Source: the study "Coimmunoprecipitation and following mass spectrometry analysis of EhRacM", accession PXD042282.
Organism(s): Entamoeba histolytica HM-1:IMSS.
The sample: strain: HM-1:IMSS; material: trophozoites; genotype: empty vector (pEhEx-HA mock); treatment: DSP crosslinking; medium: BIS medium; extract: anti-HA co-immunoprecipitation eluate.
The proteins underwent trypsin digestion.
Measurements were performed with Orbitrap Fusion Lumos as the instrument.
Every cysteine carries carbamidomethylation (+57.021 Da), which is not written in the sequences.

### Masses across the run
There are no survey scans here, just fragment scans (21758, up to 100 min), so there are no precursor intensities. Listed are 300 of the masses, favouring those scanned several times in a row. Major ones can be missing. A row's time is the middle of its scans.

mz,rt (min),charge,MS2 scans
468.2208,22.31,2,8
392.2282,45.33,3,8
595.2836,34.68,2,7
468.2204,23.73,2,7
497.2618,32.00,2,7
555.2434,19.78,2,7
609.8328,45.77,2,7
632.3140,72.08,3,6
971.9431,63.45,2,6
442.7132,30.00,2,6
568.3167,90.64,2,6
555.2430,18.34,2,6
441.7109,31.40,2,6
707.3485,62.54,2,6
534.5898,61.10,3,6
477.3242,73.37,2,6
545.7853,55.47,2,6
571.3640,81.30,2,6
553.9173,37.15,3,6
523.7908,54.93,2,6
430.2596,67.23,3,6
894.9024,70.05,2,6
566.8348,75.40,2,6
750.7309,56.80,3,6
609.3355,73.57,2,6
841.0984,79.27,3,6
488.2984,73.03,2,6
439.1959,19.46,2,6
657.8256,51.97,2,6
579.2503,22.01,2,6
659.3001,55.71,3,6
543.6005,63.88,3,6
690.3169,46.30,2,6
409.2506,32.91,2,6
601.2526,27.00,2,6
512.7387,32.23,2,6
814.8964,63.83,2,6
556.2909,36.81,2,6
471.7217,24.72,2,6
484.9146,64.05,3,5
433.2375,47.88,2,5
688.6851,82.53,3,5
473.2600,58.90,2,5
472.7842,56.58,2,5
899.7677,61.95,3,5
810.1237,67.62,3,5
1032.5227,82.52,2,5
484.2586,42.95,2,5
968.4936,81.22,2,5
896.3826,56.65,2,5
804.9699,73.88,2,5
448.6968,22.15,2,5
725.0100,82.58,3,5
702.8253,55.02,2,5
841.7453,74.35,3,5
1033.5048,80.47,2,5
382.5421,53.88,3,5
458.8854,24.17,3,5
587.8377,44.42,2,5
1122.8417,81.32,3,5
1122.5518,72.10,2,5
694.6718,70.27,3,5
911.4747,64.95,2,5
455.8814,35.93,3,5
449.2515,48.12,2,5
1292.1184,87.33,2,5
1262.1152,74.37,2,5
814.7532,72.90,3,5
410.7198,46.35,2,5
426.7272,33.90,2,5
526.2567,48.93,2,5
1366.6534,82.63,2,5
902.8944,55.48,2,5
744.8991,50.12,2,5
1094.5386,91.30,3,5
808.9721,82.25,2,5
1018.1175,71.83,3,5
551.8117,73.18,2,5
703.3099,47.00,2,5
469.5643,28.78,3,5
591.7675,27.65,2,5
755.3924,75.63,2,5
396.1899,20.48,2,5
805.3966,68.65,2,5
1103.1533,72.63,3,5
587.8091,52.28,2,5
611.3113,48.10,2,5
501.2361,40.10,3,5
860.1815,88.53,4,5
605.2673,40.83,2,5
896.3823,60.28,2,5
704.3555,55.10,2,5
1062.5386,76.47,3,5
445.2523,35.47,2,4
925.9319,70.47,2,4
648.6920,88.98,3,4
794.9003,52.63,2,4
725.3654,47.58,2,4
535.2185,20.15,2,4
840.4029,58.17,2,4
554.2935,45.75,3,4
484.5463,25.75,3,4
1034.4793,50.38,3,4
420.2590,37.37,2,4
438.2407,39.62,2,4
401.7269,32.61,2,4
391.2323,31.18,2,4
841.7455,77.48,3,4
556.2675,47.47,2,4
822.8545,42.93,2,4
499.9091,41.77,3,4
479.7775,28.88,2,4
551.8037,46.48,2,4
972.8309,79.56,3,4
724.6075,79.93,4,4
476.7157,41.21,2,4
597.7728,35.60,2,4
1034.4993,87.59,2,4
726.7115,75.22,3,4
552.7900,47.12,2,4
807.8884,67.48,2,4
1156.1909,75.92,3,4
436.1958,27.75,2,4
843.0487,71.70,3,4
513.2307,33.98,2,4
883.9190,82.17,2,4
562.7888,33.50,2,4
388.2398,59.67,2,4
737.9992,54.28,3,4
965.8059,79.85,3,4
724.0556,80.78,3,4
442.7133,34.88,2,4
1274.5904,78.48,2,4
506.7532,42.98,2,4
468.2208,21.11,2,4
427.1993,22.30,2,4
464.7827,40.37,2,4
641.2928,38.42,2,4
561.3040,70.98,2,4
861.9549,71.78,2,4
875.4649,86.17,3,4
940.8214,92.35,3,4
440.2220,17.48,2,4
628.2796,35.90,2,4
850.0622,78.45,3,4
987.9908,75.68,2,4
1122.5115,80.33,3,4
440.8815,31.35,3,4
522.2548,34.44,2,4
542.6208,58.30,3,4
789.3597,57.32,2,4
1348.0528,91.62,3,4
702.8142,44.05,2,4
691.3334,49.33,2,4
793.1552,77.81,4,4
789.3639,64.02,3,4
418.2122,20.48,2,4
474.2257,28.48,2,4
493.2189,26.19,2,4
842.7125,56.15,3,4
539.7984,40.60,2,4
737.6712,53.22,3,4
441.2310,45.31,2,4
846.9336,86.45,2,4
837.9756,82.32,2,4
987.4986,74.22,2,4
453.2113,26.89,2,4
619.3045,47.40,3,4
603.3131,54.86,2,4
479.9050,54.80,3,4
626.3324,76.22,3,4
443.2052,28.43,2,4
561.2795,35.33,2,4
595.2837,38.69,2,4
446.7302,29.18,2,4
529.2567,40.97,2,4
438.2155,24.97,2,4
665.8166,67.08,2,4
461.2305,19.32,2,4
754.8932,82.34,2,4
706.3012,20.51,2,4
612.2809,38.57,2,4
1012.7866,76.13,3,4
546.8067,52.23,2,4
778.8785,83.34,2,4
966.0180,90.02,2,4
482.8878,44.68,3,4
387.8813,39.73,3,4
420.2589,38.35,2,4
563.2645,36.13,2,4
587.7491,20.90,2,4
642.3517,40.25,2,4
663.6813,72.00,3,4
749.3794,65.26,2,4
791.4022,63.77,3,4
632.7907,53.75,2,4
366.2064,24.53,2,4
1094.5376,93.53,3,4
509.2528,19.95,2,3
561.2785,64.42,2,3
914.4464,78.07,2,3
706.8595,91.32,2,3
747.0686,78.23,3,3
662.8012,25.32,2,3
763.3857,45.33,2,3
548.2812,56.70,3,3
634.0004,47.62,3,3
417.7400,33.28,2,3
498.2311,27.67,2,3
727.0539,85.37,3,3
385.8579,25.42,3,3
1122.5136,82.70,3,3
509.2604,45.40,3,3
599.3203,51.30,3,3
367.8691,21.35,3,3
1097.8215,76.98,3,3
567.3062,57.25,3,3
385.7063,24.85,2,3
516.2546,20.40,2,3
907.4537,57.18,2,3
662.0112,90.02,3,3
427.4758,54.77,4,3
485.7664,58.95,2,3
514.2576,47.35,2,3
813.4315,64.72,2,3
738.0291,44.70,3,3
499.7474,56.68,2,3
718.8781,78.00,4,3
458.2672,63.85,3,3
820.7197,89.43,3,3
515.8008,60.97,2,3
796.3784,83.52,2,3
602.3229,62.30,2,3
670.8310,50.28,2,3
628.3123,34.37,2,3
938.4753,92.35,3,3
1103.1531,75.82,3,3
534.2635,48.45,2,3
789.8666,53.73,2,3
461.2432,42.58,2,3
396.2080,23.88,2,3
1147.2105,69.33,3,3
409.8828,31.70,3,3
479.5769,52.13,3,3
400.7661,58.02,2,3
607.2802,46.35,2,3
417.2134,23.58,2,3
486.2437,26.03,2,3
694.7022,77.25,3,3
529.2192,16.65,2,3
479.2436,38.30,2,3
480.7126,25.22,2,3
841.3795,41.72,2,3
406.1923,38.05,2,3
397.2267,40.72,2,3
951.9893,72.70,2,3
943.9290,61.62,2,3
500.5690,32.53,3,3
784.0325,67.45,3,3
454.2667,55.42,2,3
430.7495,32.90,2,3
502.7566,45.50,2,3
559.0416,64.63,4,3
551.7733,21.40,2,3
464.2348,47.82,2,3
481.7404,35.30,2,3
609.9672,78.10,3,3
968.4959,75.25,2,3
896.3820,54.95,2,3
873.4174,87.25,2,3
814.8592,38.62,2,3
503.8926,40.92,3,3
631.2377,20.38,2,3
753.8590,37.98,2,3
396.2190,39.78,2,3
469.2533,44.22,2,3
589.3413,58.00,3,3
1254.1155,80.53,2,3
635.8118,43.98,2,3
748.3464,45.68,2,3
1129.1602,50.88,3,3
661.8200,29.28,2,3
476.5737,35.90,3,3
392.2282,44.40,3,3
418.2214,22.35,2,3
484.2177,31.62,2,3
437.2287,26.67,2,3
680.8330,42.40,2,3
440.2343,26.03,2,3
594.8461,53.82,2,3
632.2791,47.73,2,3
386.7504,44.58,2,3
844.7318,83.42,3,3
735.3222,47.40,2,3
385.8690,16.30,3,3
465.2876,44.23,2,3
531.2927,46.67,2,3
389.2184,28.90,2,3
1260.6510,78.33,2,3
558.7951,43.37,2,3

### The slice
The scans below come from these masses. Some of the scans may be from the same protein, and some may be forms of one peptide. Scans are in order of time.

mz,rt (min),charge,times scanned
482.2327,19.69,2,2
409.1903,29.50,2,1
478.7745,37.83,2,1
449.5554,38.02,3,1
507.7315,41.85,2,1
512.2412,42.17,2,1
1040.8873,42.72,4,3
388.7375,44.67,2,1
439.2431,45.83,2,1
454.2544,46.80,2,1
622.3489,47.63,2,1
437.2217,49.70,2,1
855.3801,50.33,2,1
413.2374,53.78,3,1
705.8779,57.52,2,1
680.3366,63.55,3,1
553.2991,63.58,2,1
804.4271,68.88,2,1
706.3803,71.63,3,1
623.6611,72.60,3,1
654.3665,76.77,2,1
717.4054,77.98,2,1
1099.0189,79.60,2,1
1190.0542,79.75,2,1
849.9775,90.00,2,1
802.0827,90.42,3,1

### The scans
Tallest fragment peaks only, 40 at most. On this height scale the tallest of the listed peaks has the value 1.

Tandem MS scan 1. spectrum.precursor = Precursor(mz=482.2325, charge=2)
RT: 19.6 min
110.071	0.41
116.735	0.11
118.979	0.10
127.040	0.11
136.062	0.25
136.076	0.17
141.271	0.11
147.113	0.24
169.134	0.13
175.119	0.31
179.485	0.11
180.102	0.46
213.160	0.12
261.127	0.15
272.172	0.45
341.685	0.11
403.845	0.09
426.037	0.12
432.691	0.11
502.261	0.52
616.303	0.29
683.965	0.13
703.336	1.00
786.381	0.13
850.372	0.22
Peaks accounted for:
m/z 175.119: y1
m/z 502.261: y4
m/z 616.303: y5
m/z 703.336: y6
m/z 850.372: y7
m/z 261.127: b2
Proposed peptide: IM(ox)SNPTER
Confidence in the match: high
Protein: Importin N-terminal domain-containing protein (EHI_171760, C4MAH1)

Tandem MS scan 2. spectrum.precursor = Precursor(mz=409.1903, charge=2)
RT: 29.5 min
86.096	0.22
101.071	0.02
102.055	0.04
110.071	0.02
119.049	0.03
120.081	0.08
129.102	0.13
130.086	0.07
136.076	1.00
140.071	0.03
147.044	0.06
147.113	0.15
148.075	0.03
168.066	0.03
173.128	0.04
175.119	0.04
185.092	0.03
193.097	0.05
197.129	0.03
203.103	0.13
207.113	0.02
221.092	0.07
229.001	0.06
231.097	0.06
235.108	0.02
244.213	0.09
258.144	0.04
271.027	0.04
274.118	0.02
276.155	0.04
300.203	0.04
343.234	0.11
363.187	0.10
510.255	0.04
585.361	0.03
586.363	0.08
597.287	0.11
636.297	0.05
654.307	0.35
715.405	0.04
Peaks accounted for:
m/z 147.113: y1
m/z 276.155: y2
m/z 363.187: y3
m/z 510.255: y4
m/z 597.287: y5
m/z 654.307: y6
m/z 221.092: b2
m/z 129.102: y1-H2O
m/z 130.086: y1-NH3
m/z 258.144: y2-H2O
m/z 636.297: y6-H2O
m/z 193.097: a2
m/z 207.113: internal-SF-CO
m/z 235.108: internal-SF
m/z 102.055: Imm-E
m/z 120.081: Imm-F
m/z 136.076: Imm-Y
Proposed peptide: YGSFSEK
Confidence in the match: high
Protein: non-specific serine/threonine protein kinase (EHI_095940, C4M3E9)

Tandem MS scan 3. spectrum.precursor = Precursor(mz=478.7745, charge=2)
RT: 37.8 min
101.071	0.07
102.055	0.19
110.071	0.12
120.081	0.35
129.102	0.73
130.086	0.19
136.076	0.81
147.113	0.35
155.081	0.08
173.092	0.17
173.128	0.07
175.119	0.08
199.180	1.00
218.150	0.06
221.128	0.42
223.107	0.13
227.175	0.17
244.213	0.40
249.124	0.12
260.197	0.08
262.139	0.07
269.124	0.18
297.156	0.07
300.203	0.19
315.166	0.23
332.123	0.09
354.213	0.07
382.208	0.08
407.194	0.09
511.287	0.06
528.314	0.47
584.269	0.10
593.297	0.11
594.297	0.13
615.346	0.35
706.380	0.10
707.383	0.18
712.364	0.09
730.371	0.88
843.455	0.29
Peaks accounted for:
m/z 147.113: y1
m/z 260.197: y2
m/z 528.314: y5
m/z 615.346: y6
m/z 730.371: y7
m/z 843.455: y8
m/z 227.175: b2
m/z 129.102: y1-H2O
m/z 130.086: y1-NH3
m/z 511.287: y5-NH3
m/z 712.364: y7-H2O
m/z 199.180: a2
m/z 155.081: internal-PG
m/z 269.124: internal-PGN
m/z 382.208: internal-PGNI
Proposed peptide: IIDSPGNIK
Confidence in the match: high
Protein: PH domain containing protein (EHI_192960, B1N4D4)

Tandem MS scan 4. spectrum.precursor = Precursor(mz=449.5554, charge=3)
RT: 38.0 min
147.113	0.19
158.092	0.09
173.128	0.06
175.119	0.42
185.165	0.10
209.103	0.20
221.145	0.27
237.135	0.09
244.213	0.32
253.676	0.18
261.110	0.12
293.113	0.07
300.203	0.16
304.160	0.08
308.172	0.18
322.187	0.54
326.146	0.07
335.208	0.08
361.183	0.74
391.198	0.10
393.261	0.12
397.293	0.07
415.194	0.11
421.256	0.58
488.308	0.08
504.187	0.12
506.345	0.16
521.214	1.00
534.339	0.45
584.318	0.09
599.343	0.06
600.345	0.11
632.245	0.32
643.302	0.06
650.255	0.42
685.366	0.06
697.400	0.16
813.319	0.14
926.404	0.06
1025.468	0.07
Peaks accounted for:
m/z 175.119: y1
m/z 304.160: y2
m/z 361.183: y3
m/z 521.214: y4
m/z 261.110: y4++
m/z 650.255: y5
m/z 813.319: y6
m/z 926.404: y7
m/z 308.172: b3
m/z 421.256: b4
m/z 534.339: b5
m/z 697.400: b6
m/z 158.092: y1-NH3
m/z 504.187: y4-NH3
m/z 632.245: y5-H2O
m/z 393.261: a4
m/z 506.345: a5
m/z 209.103: internal-AH
m/z 293.113: internal-YE
m/z 322.187: internal-AHI
Proposed peptide: VAHILYECGER
Confidence in the match: high
Protein: serine O-acetyltransferase (EHI_021570, A0A8U0WPJ5)

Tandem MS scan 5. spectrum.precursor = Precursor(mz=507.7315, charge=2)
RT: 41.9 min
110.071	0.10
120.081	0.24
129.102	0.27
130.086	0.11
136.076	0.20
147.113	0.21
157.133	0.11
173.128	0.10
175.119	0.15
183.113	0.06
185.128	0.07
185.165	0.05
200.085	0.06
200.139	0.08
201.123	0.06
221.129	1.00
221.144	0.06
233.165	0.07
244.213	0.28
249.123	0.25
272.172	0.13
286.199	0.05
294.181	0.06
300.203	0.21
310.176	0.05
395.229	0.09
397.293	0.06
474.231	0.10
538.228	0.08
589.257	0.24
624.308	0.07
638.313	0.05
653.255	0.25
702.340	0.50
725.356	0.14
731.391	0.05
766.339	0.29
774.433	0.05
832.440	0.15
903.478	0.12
Peaks accounted for:
m/z 175.119: y1
m/z 538.228: y4
m/z 653.255: y5
m/z 766.339: y6
m/z 249.123: b2
m/z 474.231: y4-CH4SO
m/z 589.257: y5-CH4SO
m/z 702.340: y6-CH4SO
m/z 221.129: a2
m/z 120.081: Imm-F
Proposed peptide: TFLDESM(ox)R
Confidence in the match: high
Protein: Importin N-terminal domain-containing protein (EHI_171760, C4MAH1)

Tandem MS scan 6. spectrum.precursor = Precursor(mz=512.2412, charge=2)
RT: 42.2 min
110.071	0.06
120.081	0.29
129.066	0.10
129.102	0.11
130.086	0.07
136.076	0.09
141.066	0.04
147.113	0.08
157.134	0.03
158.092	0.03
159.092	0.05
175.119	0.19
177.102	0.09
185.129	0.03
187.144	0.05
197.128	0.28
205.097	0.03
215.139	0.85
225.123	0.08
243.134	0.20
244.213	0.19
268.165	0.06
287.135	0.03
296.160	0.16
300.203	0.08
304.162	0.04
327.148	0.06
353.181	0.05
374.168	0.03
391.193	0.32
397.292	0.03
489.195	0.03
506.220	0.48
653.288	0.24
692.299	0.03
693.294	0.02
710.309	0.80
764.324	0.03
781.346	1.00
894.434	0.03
Peaks accounted for:
m/z 175.119: y1
m/z 304.162: y2
m/z 391.193: y3
m/z 506.220: y4
m/z 653.288: y5
m/z 327.148: y5++
m/z 710.309: y6
m/z 781.346: y7
m/z 894.434: y8
m/z 243.134: b2
m/z 158.092: y1-NH3
m/z 287.135: y2-NH3
m/z 374.168: y3-NH3
m/z 489.195: y4-NH3
m/z 692.299: y6-H2O
m/z 764.324: y7-NH3
m/z 225.123: b2-H2O
m/z 296.160: b3-H2O
m/z 353.181: b4-H2O
m/z 215.139: a2
m/z 129.066: internal-AG
m/z 157.134: internal-LA-CO
m/z 177.102: internal-GF-CO
m/z 185.129: internal-LA
m/z 205.097: internal-GF
m/z 120.081: Imm-F
Proposed peptide: ELAGFDSER
Confidence in the match: high
Protein: PH domain containing protein (EHI_192960, B1N4D4)

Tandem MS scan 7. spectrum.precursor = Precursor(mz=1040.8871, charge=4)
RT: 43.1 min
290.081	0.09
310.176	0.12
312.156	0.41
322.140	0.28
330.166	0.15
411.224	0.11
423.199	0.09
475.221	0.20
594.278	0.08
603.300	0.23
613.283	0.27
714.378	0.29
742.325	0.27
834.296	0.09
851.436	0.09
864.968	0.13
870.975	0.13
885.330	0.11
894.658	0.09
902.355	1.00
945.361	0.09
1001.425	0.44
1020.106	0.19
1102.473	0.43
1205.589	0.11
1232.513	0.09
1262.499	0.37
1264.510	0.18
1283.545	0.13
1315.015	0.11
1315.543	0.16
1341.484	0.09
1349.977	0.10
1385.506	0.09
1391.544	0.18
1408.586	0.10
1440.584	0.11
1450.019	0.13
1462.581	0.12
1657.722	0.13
Peaks accounted for: nothing assigned
Proposed peptide: no peptide assigned

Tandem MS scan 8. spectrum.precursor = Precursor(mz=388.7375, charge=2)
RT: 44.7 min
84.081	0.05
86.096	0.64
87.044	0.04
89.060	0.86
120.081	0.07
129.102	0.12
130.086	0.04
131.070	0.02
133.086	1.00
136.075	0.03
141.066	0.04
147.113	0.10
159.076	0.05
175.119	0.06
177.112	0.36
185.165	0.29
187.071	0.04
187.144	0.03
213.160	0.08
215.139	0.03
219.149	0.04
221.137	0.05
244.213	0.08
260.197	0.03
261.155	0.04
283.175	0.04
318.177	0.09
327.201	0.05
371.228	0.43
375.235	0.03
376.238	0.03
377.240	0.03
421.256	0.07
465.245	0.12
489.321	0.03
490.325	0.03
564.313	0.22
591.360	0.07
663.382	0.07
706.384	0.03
Peaks accounted for:
m/z 147.113: y1
m/z 261.155: y2
m/z 318.177: y3
m/z 465.245: y4
m/z 564.313: y5
m/z 663.382: y6
m/z 213.160: b2
m/z 129.102: y1-H2O
m/z 130.086: y1-NH3
m/z 185.165: a2
m/z 84.081: Imm-K-NH3
m/z 86.096: Imm-L/I
m/z 120.081: Imm-F
Proposed peptide: IVVFGNK
Confidence in the match: high
Protein: PH domain containing protein (EHI_192960, B1N4D4)

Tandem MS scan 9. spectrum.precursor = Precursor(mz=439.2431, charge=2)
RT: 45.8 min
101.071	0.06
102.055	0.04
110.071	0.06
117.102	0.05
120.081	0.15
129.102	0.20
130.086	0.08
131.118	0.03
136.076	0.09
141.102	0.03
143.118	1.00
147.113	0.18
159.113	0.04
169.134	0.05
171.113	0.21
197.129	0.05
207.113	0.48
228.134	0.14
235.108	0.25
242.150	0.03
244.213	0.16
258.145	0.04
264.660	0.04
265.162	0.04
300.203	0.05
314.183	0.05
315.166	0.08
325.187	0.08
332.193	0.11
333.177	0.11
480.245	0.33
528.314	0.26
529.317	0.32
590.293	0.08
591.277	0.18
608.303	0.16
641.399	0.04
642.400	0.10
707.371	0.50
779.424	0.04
Peaks accounted for:
m/z 147.113: y1
m/z 333.177: y3
m/z 480.245: y4
m/z 608.303: y5
m/z 707.371: y6
m/z 171.113: b2
m/z 129.102: y1-H2O
m/z 130.086: y1-NH3
m/z 258.145: y2-H2O
m/z 315.166: y3-H2O
m/z 590.293: y5-H2O
m/z 591.277: y5-NH3
m/z 143.118: a2
m/z 228.134: internal-VQ
m/z 101.071: Imm-Q
m/z 102.055: Imm-E
m/z 120.081: Imm-F
Proposed peptide: GIVQFGEK
Confidence in the match: high
Protein: PH domain containing protein (EHI_192960, B1N4D4)

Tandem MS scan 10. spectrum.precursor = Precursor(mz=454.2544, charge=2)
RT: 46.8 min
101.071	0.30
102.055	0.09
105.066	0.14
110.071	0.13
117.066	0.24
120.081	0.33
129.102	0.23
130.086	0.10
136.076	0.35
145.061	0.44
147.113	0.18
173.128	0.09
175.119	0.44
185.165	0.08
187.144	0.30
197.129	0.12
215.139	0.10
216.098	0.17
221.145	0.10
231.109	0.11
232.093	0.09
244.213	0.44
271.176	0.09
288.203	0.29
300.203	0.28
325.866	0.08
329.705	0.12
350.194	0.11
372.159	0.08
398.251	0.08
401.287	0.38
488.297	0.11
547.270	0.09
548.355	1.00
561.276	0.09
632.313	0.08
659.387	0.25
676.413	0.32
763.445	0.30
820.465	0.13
Peaks accounted for:
m/z 175.119: y1
m/z 288.203: y2
m/z 401.287: y3
m/z 548.355: y4
m/z 676.413: y5
m/z 763.445: y6
m/z 820.465: y7
m/z 145.061: b2
m/z 232.093: b3
m/z 271.176: y2-NH3
m/z 659.387: y5-NH3
m/z 117.066: a2
m/z 216.098: internal-SQ
m/z 101.071: Imm-Q
m/z 120.081: Imm-F
Proposed peptide: SGSQFIIR
Confidence in the match: high
Protein: non-specific serine/threonine protein kinase (EHI_095940, C4M3E9)

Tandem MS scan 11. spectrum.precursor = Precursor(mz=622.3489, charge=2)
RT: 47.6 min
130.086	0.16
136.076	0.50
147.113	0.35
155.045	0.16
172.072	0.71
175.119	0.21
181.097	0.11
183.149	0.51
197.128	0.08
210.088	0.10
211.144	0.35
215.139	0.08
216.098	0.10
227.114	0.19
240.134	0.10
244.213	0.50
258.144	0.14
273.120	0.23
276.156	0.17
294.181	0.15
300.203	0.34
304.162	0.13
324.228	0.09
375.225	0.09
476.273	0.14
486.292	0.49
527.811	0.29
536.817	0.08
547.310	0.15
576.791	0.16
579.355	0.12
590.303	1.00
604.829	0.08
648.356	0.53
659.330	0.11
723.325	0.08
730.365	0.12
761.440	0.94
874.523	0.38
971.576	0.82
Peaks accounted for:
m/z 147.113: y1
m/z 276.156: y2
m/z 375.225: y3
m/z 476.273: y4
m/z 547.310: y5
m/z 648.356: y6
m/z 761.440: y7
m/z 874.523: y8
m/z 971.576: y9
m/z 486.292: y9++
m/z 536.817: y10++
m/z 172.072: b2
m/z 273.120: b3
m/z 130.086: y1-NH3
m/z 258.144: y2-H2O
m/z 527.811: y10-H2O++
m/z 155.045: b2-NH3
m/z 183.149: internal-PI-CO
m/z 197.128: internal-IT-H2O
m/z 211.144: internal-PI
m/z 215.139: internal-IT
m/z 216.098: internal-NT
m/z 324.228: internal-PII
Proposed peptide: GNTPIITATVEK
Confidence in the match: high
Protein: PH domain containing protein (EHI_192960, B1N4D4)

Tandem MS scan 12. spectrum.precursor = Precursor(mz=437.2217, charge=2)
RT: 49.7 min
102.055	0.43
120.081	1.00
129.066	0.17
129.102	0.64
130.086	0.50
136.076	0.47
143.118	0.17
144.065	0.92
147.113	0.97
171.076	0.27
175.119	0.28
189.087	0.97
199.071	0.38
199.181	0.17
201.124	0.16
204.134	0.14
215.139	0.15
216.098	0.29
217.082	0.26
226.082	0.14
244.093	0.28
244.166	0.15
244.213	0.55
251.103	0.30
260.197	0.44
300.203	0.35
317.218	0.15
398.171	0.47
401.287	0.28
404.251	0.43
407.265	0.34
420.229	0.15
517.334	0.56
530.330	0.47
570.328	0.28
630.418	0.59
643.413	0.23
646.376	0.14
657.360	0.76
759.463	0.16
Peaks accounted for:
m/z 147.113: y1
m/z 260.197: y2
m/z 407.265: y3
m/z 570.328: y4
m/z 657.360: y5
m/z 217.082: b2
m/z 129.102: y1-H2O
m/z 130.086: y1-NH3
m/z 199.071: b2-H2O
m/z 189.087: a2
m/z 251.103: internal-SY
m/z 398.171: internal-SYF
m/z 120.081: Imm-F
m/z 136.076: Imm-Y
Proposed peptide: DTSYFIK
Confidence in the match: high
Protein: non-specific serine/threonine protein kinase (EHI_095940, C4M3E9)
Likely also present: NELLSGIK, 2+, precursor 437.26. Ions: b2 244.093, y3 317.218, y4 404.251, y5 517.334, y6 630.418, y7 759.463

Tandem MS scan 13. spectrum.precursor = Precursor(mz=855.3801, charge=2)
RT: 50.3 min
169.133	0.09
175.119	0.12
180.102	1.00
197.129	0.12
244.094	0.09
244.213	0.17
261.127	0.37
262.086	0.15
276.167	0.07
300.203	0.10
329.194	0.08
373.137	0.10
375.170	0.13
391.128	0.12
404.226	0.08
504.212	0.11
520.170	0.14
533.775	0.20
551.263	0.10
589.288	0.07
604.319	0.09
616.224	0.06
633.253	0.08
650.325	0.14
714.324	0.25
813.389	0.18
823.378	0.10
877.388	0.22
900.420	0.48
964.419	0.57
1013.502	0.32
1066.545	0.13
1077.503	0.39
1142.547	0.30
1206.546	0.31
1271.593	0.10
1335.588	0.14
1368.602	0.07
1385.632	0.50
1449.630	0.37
Peaks accounted for:
m/z 175.119: y1
m/z 276.167: y2
m/z 404.226: y3
m/z 551.263: y4
m/z 714.324: y5
m/z 877.388: y6
m/z 964.419: y7
m/z 1077.503: y8
m/z 1206.546: y9
m/z 1335.588: y10
m/z 1449.630: y11
m/z 261.127: b2
m/z 375.170: b3
m/z 504.212: b4
m/z 633.253: b5
m/z 650.325: y5-CH4SO
m/z 813.389: y6-CH4SO
m/z 900.420: y7-CH4SO
m/z 1013.502: y8-CH4SO
m/z 1142.547: y9-CH4SO
m/z 1271.593: y10-CH4SO
m/z 1385.632: y11-CH4SO
m/z 197.129: b2-CH4SO
m/z 616.224: b5-NH3
m/z 823.378: parent-CH4SO++
m/z 244.094: internal-NE
m/z 262.086: internal-M(ox)N
m/z 373.137: internal-NEE
m/z 391.128: internal-M(ox)NE
m/z 520.170: internal-M(ox)NEE
Proposed peptide: IM(ox)NEELSYYM(ox)QTR
Confidence in the match: high
Protein: PH domain containing protein (EHI_192960, B1N4D4)

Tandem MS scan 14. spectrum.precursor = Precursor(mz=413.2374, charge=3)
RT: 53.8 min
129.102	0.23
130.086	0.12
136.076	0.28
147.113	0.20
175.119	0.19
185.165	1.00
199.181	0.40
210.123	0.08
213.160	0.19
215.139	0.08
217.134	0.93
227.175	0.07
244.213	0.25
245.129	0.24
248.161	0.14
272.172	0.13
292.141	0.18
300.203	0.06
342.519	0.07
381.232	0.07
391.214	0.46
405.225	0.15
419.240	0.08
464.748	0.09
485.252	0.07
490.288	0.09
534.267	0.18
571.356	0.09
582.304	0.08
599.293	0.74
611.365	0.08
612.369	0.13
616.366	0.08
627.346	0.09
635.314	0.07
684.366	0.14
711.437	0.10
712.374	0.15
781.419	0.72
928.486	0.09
Peaks accounted for:
m/z 147.113: y1
m/z 248.161: y2
m/z 490.288: y4
m/z 627.346: y5
m/z 684.366: y6
m/z 781.419: y7
m/z 391.214: y7++
m/z 928.486: y8
m/z 464.748: y8++
m/z 342.519: y9+++
m/z 213.160: b2
m/z 129.102: y1-H2O
m/z 130.086: y1-NH3
m/z 185.165: a2
m/z 292.141: internal-PGH
m/z 405.225: internal-PGHI
m/z 534.267: internal-PGHIE
m/z 635.314: internal-PGHIET
Proposed peptide: VLPFPGHIETK
Confidence in the match: high
Protein: PH domain containing protein (EHI_192960, B1N4D4)

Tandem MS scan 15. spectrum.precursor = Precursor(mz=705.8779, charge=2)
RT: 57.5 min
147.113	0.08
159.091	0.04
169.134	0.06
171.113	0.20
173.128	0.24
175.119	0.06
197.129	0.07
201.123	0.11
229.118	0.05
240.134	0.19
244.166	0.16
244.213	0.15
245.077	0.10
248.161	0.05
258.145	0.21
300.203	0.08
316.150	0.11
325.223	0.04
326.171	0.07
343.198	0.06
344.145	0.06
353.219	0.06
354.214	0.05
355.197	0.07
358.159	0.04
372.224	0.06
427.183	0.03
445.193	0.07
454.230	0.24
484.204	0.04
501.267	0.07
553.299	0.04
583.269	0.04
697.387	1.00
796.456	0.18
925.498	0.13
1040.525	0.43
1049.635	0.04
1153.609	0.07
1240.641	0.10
Peaks accounted for:
m/z 147.113: y1
m/z 244.166: y2
m/z 372.224: y3
m/z 501.267: y4
m/z 697.387: y6
m/z 796.456: y7
m/z 925.498: y8
m/z 1040.525: y9
m/z 1153.609: y10
m/z 1240.641: y11
m/z 171.113: b2
m/z 258.145: b3
m/z 354.214: y3-H2O
m/z 355.197: y3-NH3
m/z 240.134: b3-H2O
m/z 353.219: b4-H2O
m/z 169.134: internal-VP-CO
m/z 173.128: internal-IS-CO
m/z 197.129: internal-VP
m/z 201.123: internal-IS
m/z 229.118: internal-ID
m/z 245.077: internal-DE
m/z 316.150: internal-SID
m/z 326.171: internal-EVP
m/z 344.145: internal-DEV
m/z 358.159: internal-IDE
m/z 445.193: internal-SIDE
m/z 454.230: internal-PVEQ
Proposed peptide: GISIDEVPVEQPK
Confidence in the match: high
Protein: PH domain containing protein (EHI_192960, B1N4D4)

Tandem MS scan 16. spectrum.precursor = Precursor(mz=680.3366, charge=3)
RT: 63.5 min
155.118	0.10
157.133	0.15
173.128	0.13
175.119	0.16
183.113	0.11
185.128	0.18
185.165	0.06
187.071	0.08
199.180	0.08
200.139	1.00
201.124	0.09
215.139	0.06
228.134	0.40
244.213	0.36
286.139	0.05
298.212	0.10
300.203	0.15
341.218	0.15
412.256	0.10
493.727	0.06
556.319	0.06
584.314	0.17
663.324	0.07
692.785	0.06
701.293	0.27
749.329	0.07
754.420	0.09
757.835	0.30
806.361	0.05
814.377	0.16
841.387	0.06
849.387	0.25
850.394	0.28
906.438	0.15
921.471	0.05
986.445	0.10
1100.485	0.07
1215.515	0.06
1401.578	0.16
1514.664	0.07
Peaks accounted for:
m/z 175.119: y1
m/z 663.324: y5
m/z 849.387: y7
m/z 986.445: y8
m/z 493.727: y8++
m/z 1100.485: y9
m/z 1215.515: y10
m/z 1401.578: y12
m/z 701.293: y12++
m/z 1514.664: y13
m/z 757.835: y13++
m/z 814.377: y14++
m/z 906.438: y16++
m/z 228.134: b2
m/z 341.218: b3
m/z 412.256: b4
m/z 692.785: y12-NH3++
m/z 749.329: y13-NH3++
m/z 841.387: y15-NH3++
m/z 200.139: a2
m/z 157.133: internal-IA-CO
m/z 173.128: internal-SI-CO
m/z 183.113: internal-SI-H2O
m/z 185.128: internal-IA
m/z 187.071: internal-GE
m/z 201.124: internal-SI
m/z 298.212: internal-IIA
Proposed peptide: NIIAILGEDNHGECQSIR
Confidence in the match: high
Protein: PH domain containing protein (EHI_192960, B1N4D4)

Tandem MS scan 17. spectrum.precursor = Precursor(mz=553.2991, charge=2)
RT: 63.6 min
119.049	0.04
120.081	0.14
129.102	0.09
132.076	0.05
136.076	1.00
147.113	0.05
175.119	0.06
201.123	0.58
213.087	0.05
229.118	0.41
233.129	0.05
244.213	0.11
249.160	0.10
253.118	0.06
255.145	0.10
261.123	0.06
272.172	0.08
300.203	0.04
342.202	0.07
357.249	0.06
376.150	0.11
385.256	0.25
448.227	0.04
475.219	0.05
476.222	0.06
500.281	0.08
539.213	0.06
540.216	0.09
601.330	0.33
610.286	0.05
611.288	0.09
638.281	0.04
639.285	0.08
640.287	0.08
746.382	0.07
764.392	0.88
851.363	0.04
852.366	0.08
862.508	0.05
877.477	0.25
Peaks accounted for:
m/z 175.119: y1
m/z 272.172: y2
m/z 385.256: y3
m/z 500.281: y4
m/z 601.330: y5
m/z 764.392: y6
m/z 877.477: y7
m/z 229.118: b2
m/z 342.202: b3
m/z 255.145: y2-NH3
m/z 746.382: y6-H2O
m/z 201.123: a2
m/z 136.076: Imm-Y
Proposed peptide: DLIYTDLPR
Confidence in the match: high
Protein: non-specific serine/threonine protein kinase (EHI_095940, C4M3E9)

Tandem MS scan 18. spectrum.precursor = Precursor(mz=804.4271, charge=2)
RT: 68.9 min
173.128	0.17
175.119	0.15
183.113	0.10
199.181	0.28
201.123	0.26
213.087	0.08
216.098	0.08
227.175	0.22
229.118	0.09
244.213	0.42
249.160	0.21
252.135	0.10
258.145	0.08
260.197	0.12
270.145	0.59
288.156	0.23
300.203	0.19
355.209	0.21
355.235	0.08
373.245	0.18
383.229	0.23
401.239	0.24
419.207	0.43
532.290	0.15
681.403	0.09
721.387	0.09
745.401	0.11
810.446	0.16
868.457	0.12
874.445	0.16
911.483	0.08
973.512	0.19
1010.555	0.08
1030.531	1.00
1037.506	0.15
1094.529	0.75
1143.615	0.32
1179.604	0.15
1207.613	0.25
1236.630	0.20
Peaks accounted for:
m/z 175.119: y1
m/z 419.207: y3
m/z 532.290: y4
m/z 745.401: y6
m/z 874.445: y7
m/z 1037.506: y8
m/z 1094.529: y9
m/z 1207.613: y10
m/z 201.123: b2
m/z 288.156: b3
m/z 401.239: b4
m/z 355.209: y3-CH4SO
m/z 681.403: y6-CH4SO
m/z 810.446: y7-CH4SO
m/z 973.512: y8-CH4SO
m/z 1030.531: y9-CH4SO
m/z 1143.615: y10-CH4SO
m/z 183.113: b2-H2O
m/z 270.145: b3-H2O
m/z 383.229: b4-H2O
m/z 173.128: a2
m/z 373.245: a4
m/z 199.181: internal-LI-CO
m/z 227.175: internal-LI
Proposed peptide: ISSLIGYENVLPM(ox)R
Confidence in the match: high
Protein: PH domain containing protein (EHI_192960, B1N4D4)
Likely also present: GTSQGPDVFFQAVEK, 2+, precursor 805.40. Ions: y6 721.387, y7 868.457, y10 1179.604, y11 1236.630

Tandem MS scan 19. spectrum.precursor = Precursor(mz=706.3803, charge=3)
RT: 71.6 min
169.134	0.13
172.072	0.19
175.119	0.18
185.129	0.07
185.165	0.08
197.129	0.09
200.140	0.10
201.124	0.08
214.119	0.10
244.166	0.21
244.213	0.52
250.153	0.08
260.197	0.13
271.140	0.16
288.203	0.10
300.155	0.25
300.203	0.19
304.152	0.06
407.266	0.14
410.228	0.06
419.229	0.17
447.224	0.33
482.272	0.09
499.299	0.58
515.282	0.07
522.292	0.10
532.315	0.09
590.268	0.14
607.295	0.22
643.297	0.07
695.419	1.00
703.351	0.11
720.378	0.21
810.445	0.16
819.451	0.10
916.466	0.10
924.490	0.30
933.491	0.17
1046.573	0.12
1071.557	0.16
Peaks accounted for:
m/z 175.119: y1
m/z 499.299: y4
m/z 250.153: y4++
m/z 695.419: y6
m/z 810.445: y7
m/z 924.490: y8
m/z 1071.557: y9
m/z 607.295: b5
m/z 304.152: b5++
m/z 720.378: b6
m/z 819.451: b7
m/z 410.228: b7++
m/z 933.491: b8
m/z 1046.573: b9
m/z 482.272: y4-NH3
m/z 590.268: b5-NH3
m/z 703.351: b6-NH3
m/z 916.466: b8-NH3
m/z 515.282: b9-NH3++
m/z 169.134: internal-PV-CO
m/z 197.129: internal-PV
m/z 214.119: internal-VN
m/z 407.266: internal-PVPL
Proposed peptide: QHVNQIVNLFNDPVPLNR
Confidence in the match: high
Protein: Importin N-terminal domain-containing protein (EHI_171760, C4MAH1)

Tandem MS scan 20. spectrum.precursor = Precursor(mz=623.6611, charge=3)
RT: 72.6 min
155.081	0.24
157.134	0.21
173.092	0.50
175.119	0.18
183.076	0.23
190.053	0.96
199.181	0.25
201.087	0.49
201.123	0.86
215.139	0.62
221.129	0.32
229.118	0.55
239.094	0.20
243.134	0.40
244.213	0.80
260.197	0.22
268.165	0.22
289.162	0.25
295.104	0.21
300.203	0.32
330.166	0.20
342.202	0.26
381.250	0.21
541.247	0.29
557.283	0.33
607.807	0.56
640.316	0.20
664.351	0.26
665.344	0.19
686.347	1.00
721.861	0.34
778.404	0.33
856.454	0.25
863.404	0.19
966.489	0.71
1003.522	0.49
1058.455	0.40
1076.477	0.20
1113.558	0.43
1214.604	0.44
Peaks accounted for:
m/z 260.197: y2
m/z 966.489: y8
m/z 1113.558: y9
m/z 557.283: y9++
m/z 1214.604: y10
m/z 607.807: y10++
m/z 664.351: y11++
m/z 721.861: y12++
m/z 778.404: y13++
m/z 201.087: b2
m/z 183.076: b2-H2O
m/z 173.092: a2
m/z 330.166: internal-DIT
m/z 342.202: internal-ILD
Proposed peptide: EAILDITFGDDKYQLK
Confidence in the match: high
Protein: PH domain containing protein (EHI_192960, B1N4D4)

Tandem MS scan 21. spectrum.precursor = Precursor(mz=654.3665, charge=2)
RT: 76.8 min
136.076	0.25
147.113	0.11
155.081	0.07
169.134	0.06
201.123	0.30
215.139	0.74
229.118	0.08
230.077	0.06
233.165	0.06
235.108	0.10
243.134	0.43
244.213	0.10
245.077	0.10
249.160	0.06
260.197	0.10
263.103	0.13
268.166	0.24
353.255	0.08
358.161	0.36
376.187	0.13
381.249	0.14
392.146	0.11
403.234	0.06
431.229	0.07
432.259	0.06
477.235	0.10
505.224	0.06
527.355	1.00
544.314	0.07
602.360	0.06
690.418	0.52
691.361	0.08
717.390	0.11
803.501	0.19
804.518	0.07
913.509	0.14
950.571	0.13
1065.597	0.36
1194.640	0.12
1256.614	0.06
Peaks accounted for:
m/z 147.113: y1
m/z 260.197: y2
m/z 527.355: y5
m/z 690.418: y6
m/z 803.501: y7
m/z 950.571: y8
m/z 1065.597: y9
m/z 1194.640: y10
m/z 243.134: b2
m/z 358.161: b3
m/z 505.224: b4
m/z 215.139: a2
m/z 477.235: a4
m/z 155.081: internal-PG
m/z 235.108: internal-DF-CO
m/z 245.077: internal-ED
m/z 263.103: internal-DF
m/z 268.166: internal-PGL
m/z 376.187: internal-DFI
m/z 381.249: internal-PGLL
m/z 392.146: internal-EDF
m/z 431.229: internal-IYPG
m/z 136.076: Imm-Y
Proposed peptide: IEDFIYPGLLK
Confidence in the match: high
Protein: non-specific serine/threonine protein kinase (EHI_095940, C4M3E9)
Likely also present: ISDEEPLYTPVDAVLSGR, 3+, precursor 654.34. Ions: b2 201.123, y4 432.259, y6 602.360, y7 717.390, y9 913.509

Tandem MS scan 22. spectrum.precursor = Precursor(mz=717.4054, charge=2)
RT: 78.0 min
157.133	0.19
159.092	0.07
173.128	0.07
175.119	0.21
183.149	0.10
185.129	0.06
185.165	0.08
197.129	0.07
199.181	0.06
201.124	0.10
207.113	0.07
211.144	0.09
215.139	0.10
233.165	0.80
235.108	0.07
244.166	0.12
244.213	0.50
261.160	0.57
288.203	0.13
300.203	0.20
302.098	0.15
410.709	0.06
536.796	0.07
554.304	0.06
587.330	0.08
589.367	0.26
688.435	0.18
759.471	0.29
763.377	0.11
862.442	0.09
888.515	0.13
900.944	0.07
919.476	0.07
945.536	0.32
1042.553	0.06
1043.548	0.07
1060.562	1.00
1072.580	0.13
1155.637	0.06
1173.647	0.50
Peaks accounted for:
m/z 175.119: y1
m/z 288.203: y2
m/z 589.367: y5
m/z 688.435: y6
m/z 759.471: y7
m/z 888.515: y8
m/z 945.536: y9
m/z 1060.562: y10
m/z 1173.647: y11
m/z 587.330: y11++
m/z 261.160: b2
m/z 1042.553: y10-H2O
m/z 1155.637: y11-H2O
m/z 233.165: a2
m/z 173.128: internal-VT-CO
m/z 201.124: internal-VT
m/z 302.098: internal-N(deam)GE
m/z 1043.548: y10-H2O iso1
Proposed peptide: LFLN(deam)GEAVTSIIR
Confidence in the match: high
Protein: Importin N-terminal domain-containing protein (EHI_171760, C4MAH1)

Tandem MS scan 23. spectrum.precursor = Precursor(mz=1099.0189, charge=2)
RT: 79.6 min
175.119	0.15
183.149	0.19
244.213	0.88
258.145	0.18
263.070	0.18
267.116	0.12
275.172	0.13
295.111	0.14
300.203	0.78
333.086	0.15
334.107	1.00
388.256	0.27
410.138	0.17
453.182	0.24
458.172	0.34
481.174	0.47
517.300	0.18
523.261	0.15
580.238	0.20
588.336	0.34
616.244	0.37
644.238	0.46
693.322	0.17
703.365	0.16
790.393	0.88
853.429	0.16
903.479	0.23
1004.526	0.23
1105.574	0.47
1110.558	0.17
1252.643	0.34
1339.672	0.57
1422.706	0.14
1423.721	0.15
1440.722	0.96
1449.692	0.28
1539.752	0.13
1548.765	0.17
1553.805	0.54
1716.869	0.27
Peaks accounted for:
m/z 275.172: y2
m/z 388.256: y3
m/z 517.300: y4
m/z 588.336: y5
m/z 703.365: y6
m/z 790.393: y7
m/z 903.479: y8
m/z 1004.526: y9
m/z 1105.574: y10
m/z 1252.643: y11
m/z 1339.672: y12
m/z 1440.722: y13
m/z 1553.805: y14
m/z 1716.869: y15
m/z 334.107: b3
m/z 481.174: b4
m/z 644.238: b5
m/z 258.145: y2-NH3
m/z 1422.706: y13-H2O
m/z 580.238: b5-CH4SO
m/z 693.322: b6-CH4SO
m/z 453.182: a4
m/z 616.244: a5
m/z 263.070: internal-DM(ox)
m/z 267.116: internal-M(ox)F-CO
m/z 295.111: internal-M(ox)F
m/z 410.138: internal-DM(ox)F
m/z 458.172: internal-M(ox)FY
m/z 1423.721: y13-H2O iso1
Proposed peptide: ADM(ox)FYITSFTTISDAELQK
Confidence in the match: high
Protein: PH domain containing protein (EHI_192960, B1N4D4)

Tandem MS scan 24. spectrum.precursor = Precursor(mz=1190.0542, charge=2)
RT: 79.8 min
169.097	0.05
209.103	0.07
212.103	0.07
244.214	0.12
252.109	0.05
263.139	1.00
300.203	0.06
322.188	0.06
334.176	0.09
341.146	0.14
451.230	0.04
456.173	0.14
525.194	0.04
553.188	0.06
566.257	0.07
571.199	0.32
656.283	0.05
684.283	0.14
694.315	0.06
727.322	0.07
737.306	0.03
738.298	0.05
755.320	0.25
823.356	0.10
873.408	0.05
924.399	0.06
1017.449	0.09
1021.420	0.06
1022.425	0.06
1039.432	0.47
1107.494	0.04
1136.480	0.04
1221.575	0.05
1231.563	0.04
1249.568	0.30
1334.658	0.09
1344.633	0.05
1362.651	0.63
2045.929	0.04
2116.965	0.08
Peaks accounted for:
m/z 263.139: y2
m/z 334.176: y3
m/z 1017.449: y9
m/z 209.103: b2
m/z 322.188: b3
m/z 451.230: b4
m/z 566.257: b5
m/z 694.315: b6
m/z 823.356: b7
m/z 924.399: b8
m/z 1039.432: b9
m/z 1136.480: b10
m/z 1249.568: b11
m/z 1362.651: b12
m/z 2045.929: b18
m/z 2116.965: b19
m/z 1021.420: b9-H2O
m/z 1231.563: b11-H2O
m/z 1344.633: b12-H2O
m/z 1221.575: a11
m/z 1334.658: a12
m/z 169.097: internal-AP
m/z 212.103: internal-PN
m/z 341.146: internal-PNE
m/z 456.173: internal-PNED
m/z 571.199: internal-PNEDD
m/z 684.283: internal-PNEDDL
m/z 1022.425: b9-H2O iso1
Proposed peptide: AHLEDQETDPLLPNEDDLAPF
Confidence in the match: high
Protein: Tetraspanin family protein (EHI_016390, C4M3W1)

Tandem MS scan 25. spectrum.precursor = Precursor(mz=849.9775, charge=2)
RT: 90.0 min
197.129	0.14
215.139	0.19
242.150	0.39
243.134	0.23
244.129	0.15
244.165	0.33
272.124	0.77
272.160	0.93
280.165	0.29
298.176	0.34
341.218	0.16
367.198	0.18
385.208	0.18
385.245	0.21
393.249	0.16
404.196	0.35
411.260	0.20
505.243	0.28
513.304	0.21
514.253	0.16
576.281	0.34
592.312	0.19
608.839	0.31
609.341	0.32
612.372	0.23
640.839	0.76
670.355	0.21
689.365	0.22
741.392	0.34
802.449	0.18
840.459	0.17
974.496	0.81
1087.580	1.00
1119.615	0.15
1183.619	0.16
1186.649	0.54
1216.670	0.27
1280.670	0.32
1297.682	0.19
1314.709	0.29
Peaks accounted for:
m/z 244.165: y2
m/z 404.196: y3
m/z 505.243: y4
m/z 576.281: y5
m/z 689.365: y6
m/z 802.449: y7
m/z 974.496: y9
m/z 1087.580: y10
m/z 1186.649: y11
m/z 1314.709: y12
m/z 272.160: b3
m/z 385.245: b4
m/z 513.304: b5
m/z 612.372: b6
m/z 1297.682: y12-NH3
m/z 242.150: internal-IQ
m/z 341.218: internal-IQV
Proposed peptide: TGIIQVIGDIIATCPK
Confidence in the match: high
Protein: Importin N-terminal domain-containing protein (EHI_171760, C4MAH1)
Likely also present: DGVLEPVTIIETPPM(ox)VVAGFVGYK, 3+, precursor 849.79. Ions: b3 272.124, y3 367.198, b4 385.208, b5 514.253, y6 670.355, y7 741.392, y8 840.459, y11 1183.619, y12 1280.670

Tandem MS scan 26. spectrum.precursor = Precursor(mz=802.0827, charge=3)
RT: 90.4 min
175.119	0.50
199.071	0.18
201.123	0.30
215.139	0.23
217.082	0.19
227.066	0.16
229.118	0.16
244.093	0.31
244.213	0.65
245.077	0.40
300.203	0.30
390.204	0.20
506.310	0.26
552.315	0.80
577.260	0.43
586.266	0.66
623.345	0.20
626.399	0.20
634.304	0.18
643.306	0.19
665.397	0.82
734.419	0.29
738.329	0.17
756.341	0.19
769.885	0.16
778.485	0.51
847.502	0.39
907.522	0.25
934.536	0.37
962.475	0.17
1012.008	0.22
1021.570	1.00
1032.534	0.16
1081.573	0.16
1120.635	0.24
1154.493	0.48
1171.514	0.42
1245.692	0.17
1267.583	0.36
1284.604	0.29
Peaks accounted for:
m/z 175.119: y1
m/z 552.315: y4
m/z 665.397: y5
m/z 778.485: y6
m/z 907.522: y7
m/z 1021.570: y8
m/z 1120.635: y9
m/z 244.093: b2
m/z 1171.514: b10
m/z 586.266: b10++
m/z 1284.604: b11
m/z 227.066: b2-NH3
m/z 1154.493: b10-NH3
m/z 577.260: b10-H2O++
m/z 1267.583: b11-NH3
m/z 201.123: internal-DL-CO
m/z 215.139: internal-IT
m/z 217.082: internal-ED-CO
m/z 229.118: internal-DL
m/z 245.077: internal-ED
Proposed peptide: QDGDLRLEEDLVNELITIYR
Confidence in the match: fairly high
Protein: SH3 domain-containing protein (EHI_130920, C4LXG0)

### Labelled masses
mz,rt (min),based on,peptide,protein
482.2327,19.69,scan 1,IM(ox)SNPTER,Importin N-terminal domain-containing protein (C4MAH1)
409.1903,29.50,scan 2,YGSFSEK,non-specific serine/threonine protein kinase (C4M3E9)
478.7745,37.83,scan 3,IIDSPGNIK,PH domain containing protein (B1N4D4)
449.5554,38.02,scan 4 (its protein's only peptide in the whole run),VAHILYECGER,serine O-acetyltransferase (A0A8U0WPJ5) (rests on one peptide)
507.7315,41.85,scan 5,TFLDESM(ox)R,Importin N-terminal domain-containing protein (C4MAH1)
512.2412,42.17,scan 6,ELAGFDSER,PH domain containing protein (B1N4D4)
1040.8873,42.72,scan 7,not assigned,-
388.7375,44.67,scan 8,IVVFGNK,PH domain containing protein (B1N4D4)
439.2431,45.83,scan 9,GIVQFGEK,PH domain containing protein (B1N4D4)
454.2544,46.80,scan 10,SGSQFIIR,non-specific serine/threonine protein kinase (C4M3E9)
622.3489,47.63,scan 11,GNTPIITATVEK,PH domain containing protein (B1N4D4)
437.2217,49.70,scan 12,DTSYFIK,non-specific serine/threonine protein kinase (C4M3E9)
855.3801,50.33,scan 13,IM(ox)NEELSYYM(ox)QTR,PH domain containing protein (B1N4D4)
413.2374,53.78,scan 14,VLPFPGHIETK,PH domain containing protein (B1N4D4)
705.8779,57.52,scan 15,GISIDEVPVEQPK,PH domain containing protein (B1N4D4)
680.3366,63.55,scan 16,NIIAILGEDNHGECQSIR,PH domain containing protein (B1N4D4)
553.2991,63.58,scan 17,DLIYTDLPR,non-specific serine/threonine protein kinase (C4M3E9)
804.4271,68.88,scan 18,ISSLIGYENVLPM(ox)R,PH domain containing protein (B1N4D4)
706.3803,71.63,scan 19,QHVNQIVNLFNDPVPLNR,Importin N-terminal domain-containing protein (C4MAH1)
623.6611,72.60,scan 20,EAILDITFGDDKYQLK,PH domain containing protein (B1N4D4)
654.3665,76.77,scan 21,IEDFIYPGLLK,non-specific serine/threonine protein kinase (C4M3E9)
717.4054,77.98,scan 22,LFLN(deam)GEAVTSIIR,Importin N-terminal domain-containing protein (C4MAH1)
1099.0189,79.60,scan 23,ADM(ox)FYITSFTTISDAELQK,PH domain containing protein (B1N4D4)
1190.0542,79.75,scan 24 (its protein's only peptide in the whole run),AHLEDQETDPLLPNEDDLAPF,Tetraspanin family protein (C4M3W1) (rests on one peptide)
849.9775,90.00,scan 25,TGIIQVIGDIIATCPK,Importin N-terminal domain-containing protein (C4MAH1)
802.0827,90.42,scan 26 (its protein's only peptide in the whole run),QDGDLRLEEDLVNELITIYR,SH3 domain-containing protein (C4LXG0) (rests on one peptide)

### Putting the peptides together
- Scans 1, 5, 19, 22 and 25: 5 peptides of Importin N-terminal domain-containing protein (EHI_171760, C4MAH1). These scans cover residues 194-201, 387-404, 465-485 and 670-685 of its 827 residues.
- Scans 2, 10, 12, 17 and 21: 5 peptides of non-specific serine/threonine protein kinase (EHI_095940, C4M3E9). These scans cover residues 100-106, 290-300, 323-331 and 351-365 of its 395 residues.
- Scans 3, 6, 8, 9, 11, 13, 14, 15, 16, 18, 20 and 23: 12 peptides of PH domain containing protein (EHI_192960, B1N4D4). These scans cover residues 88-101, 146-163, 222-234, 253-282, 329-335, 355-373, 391-409, 443-455 and 462-477 of its 574 residues.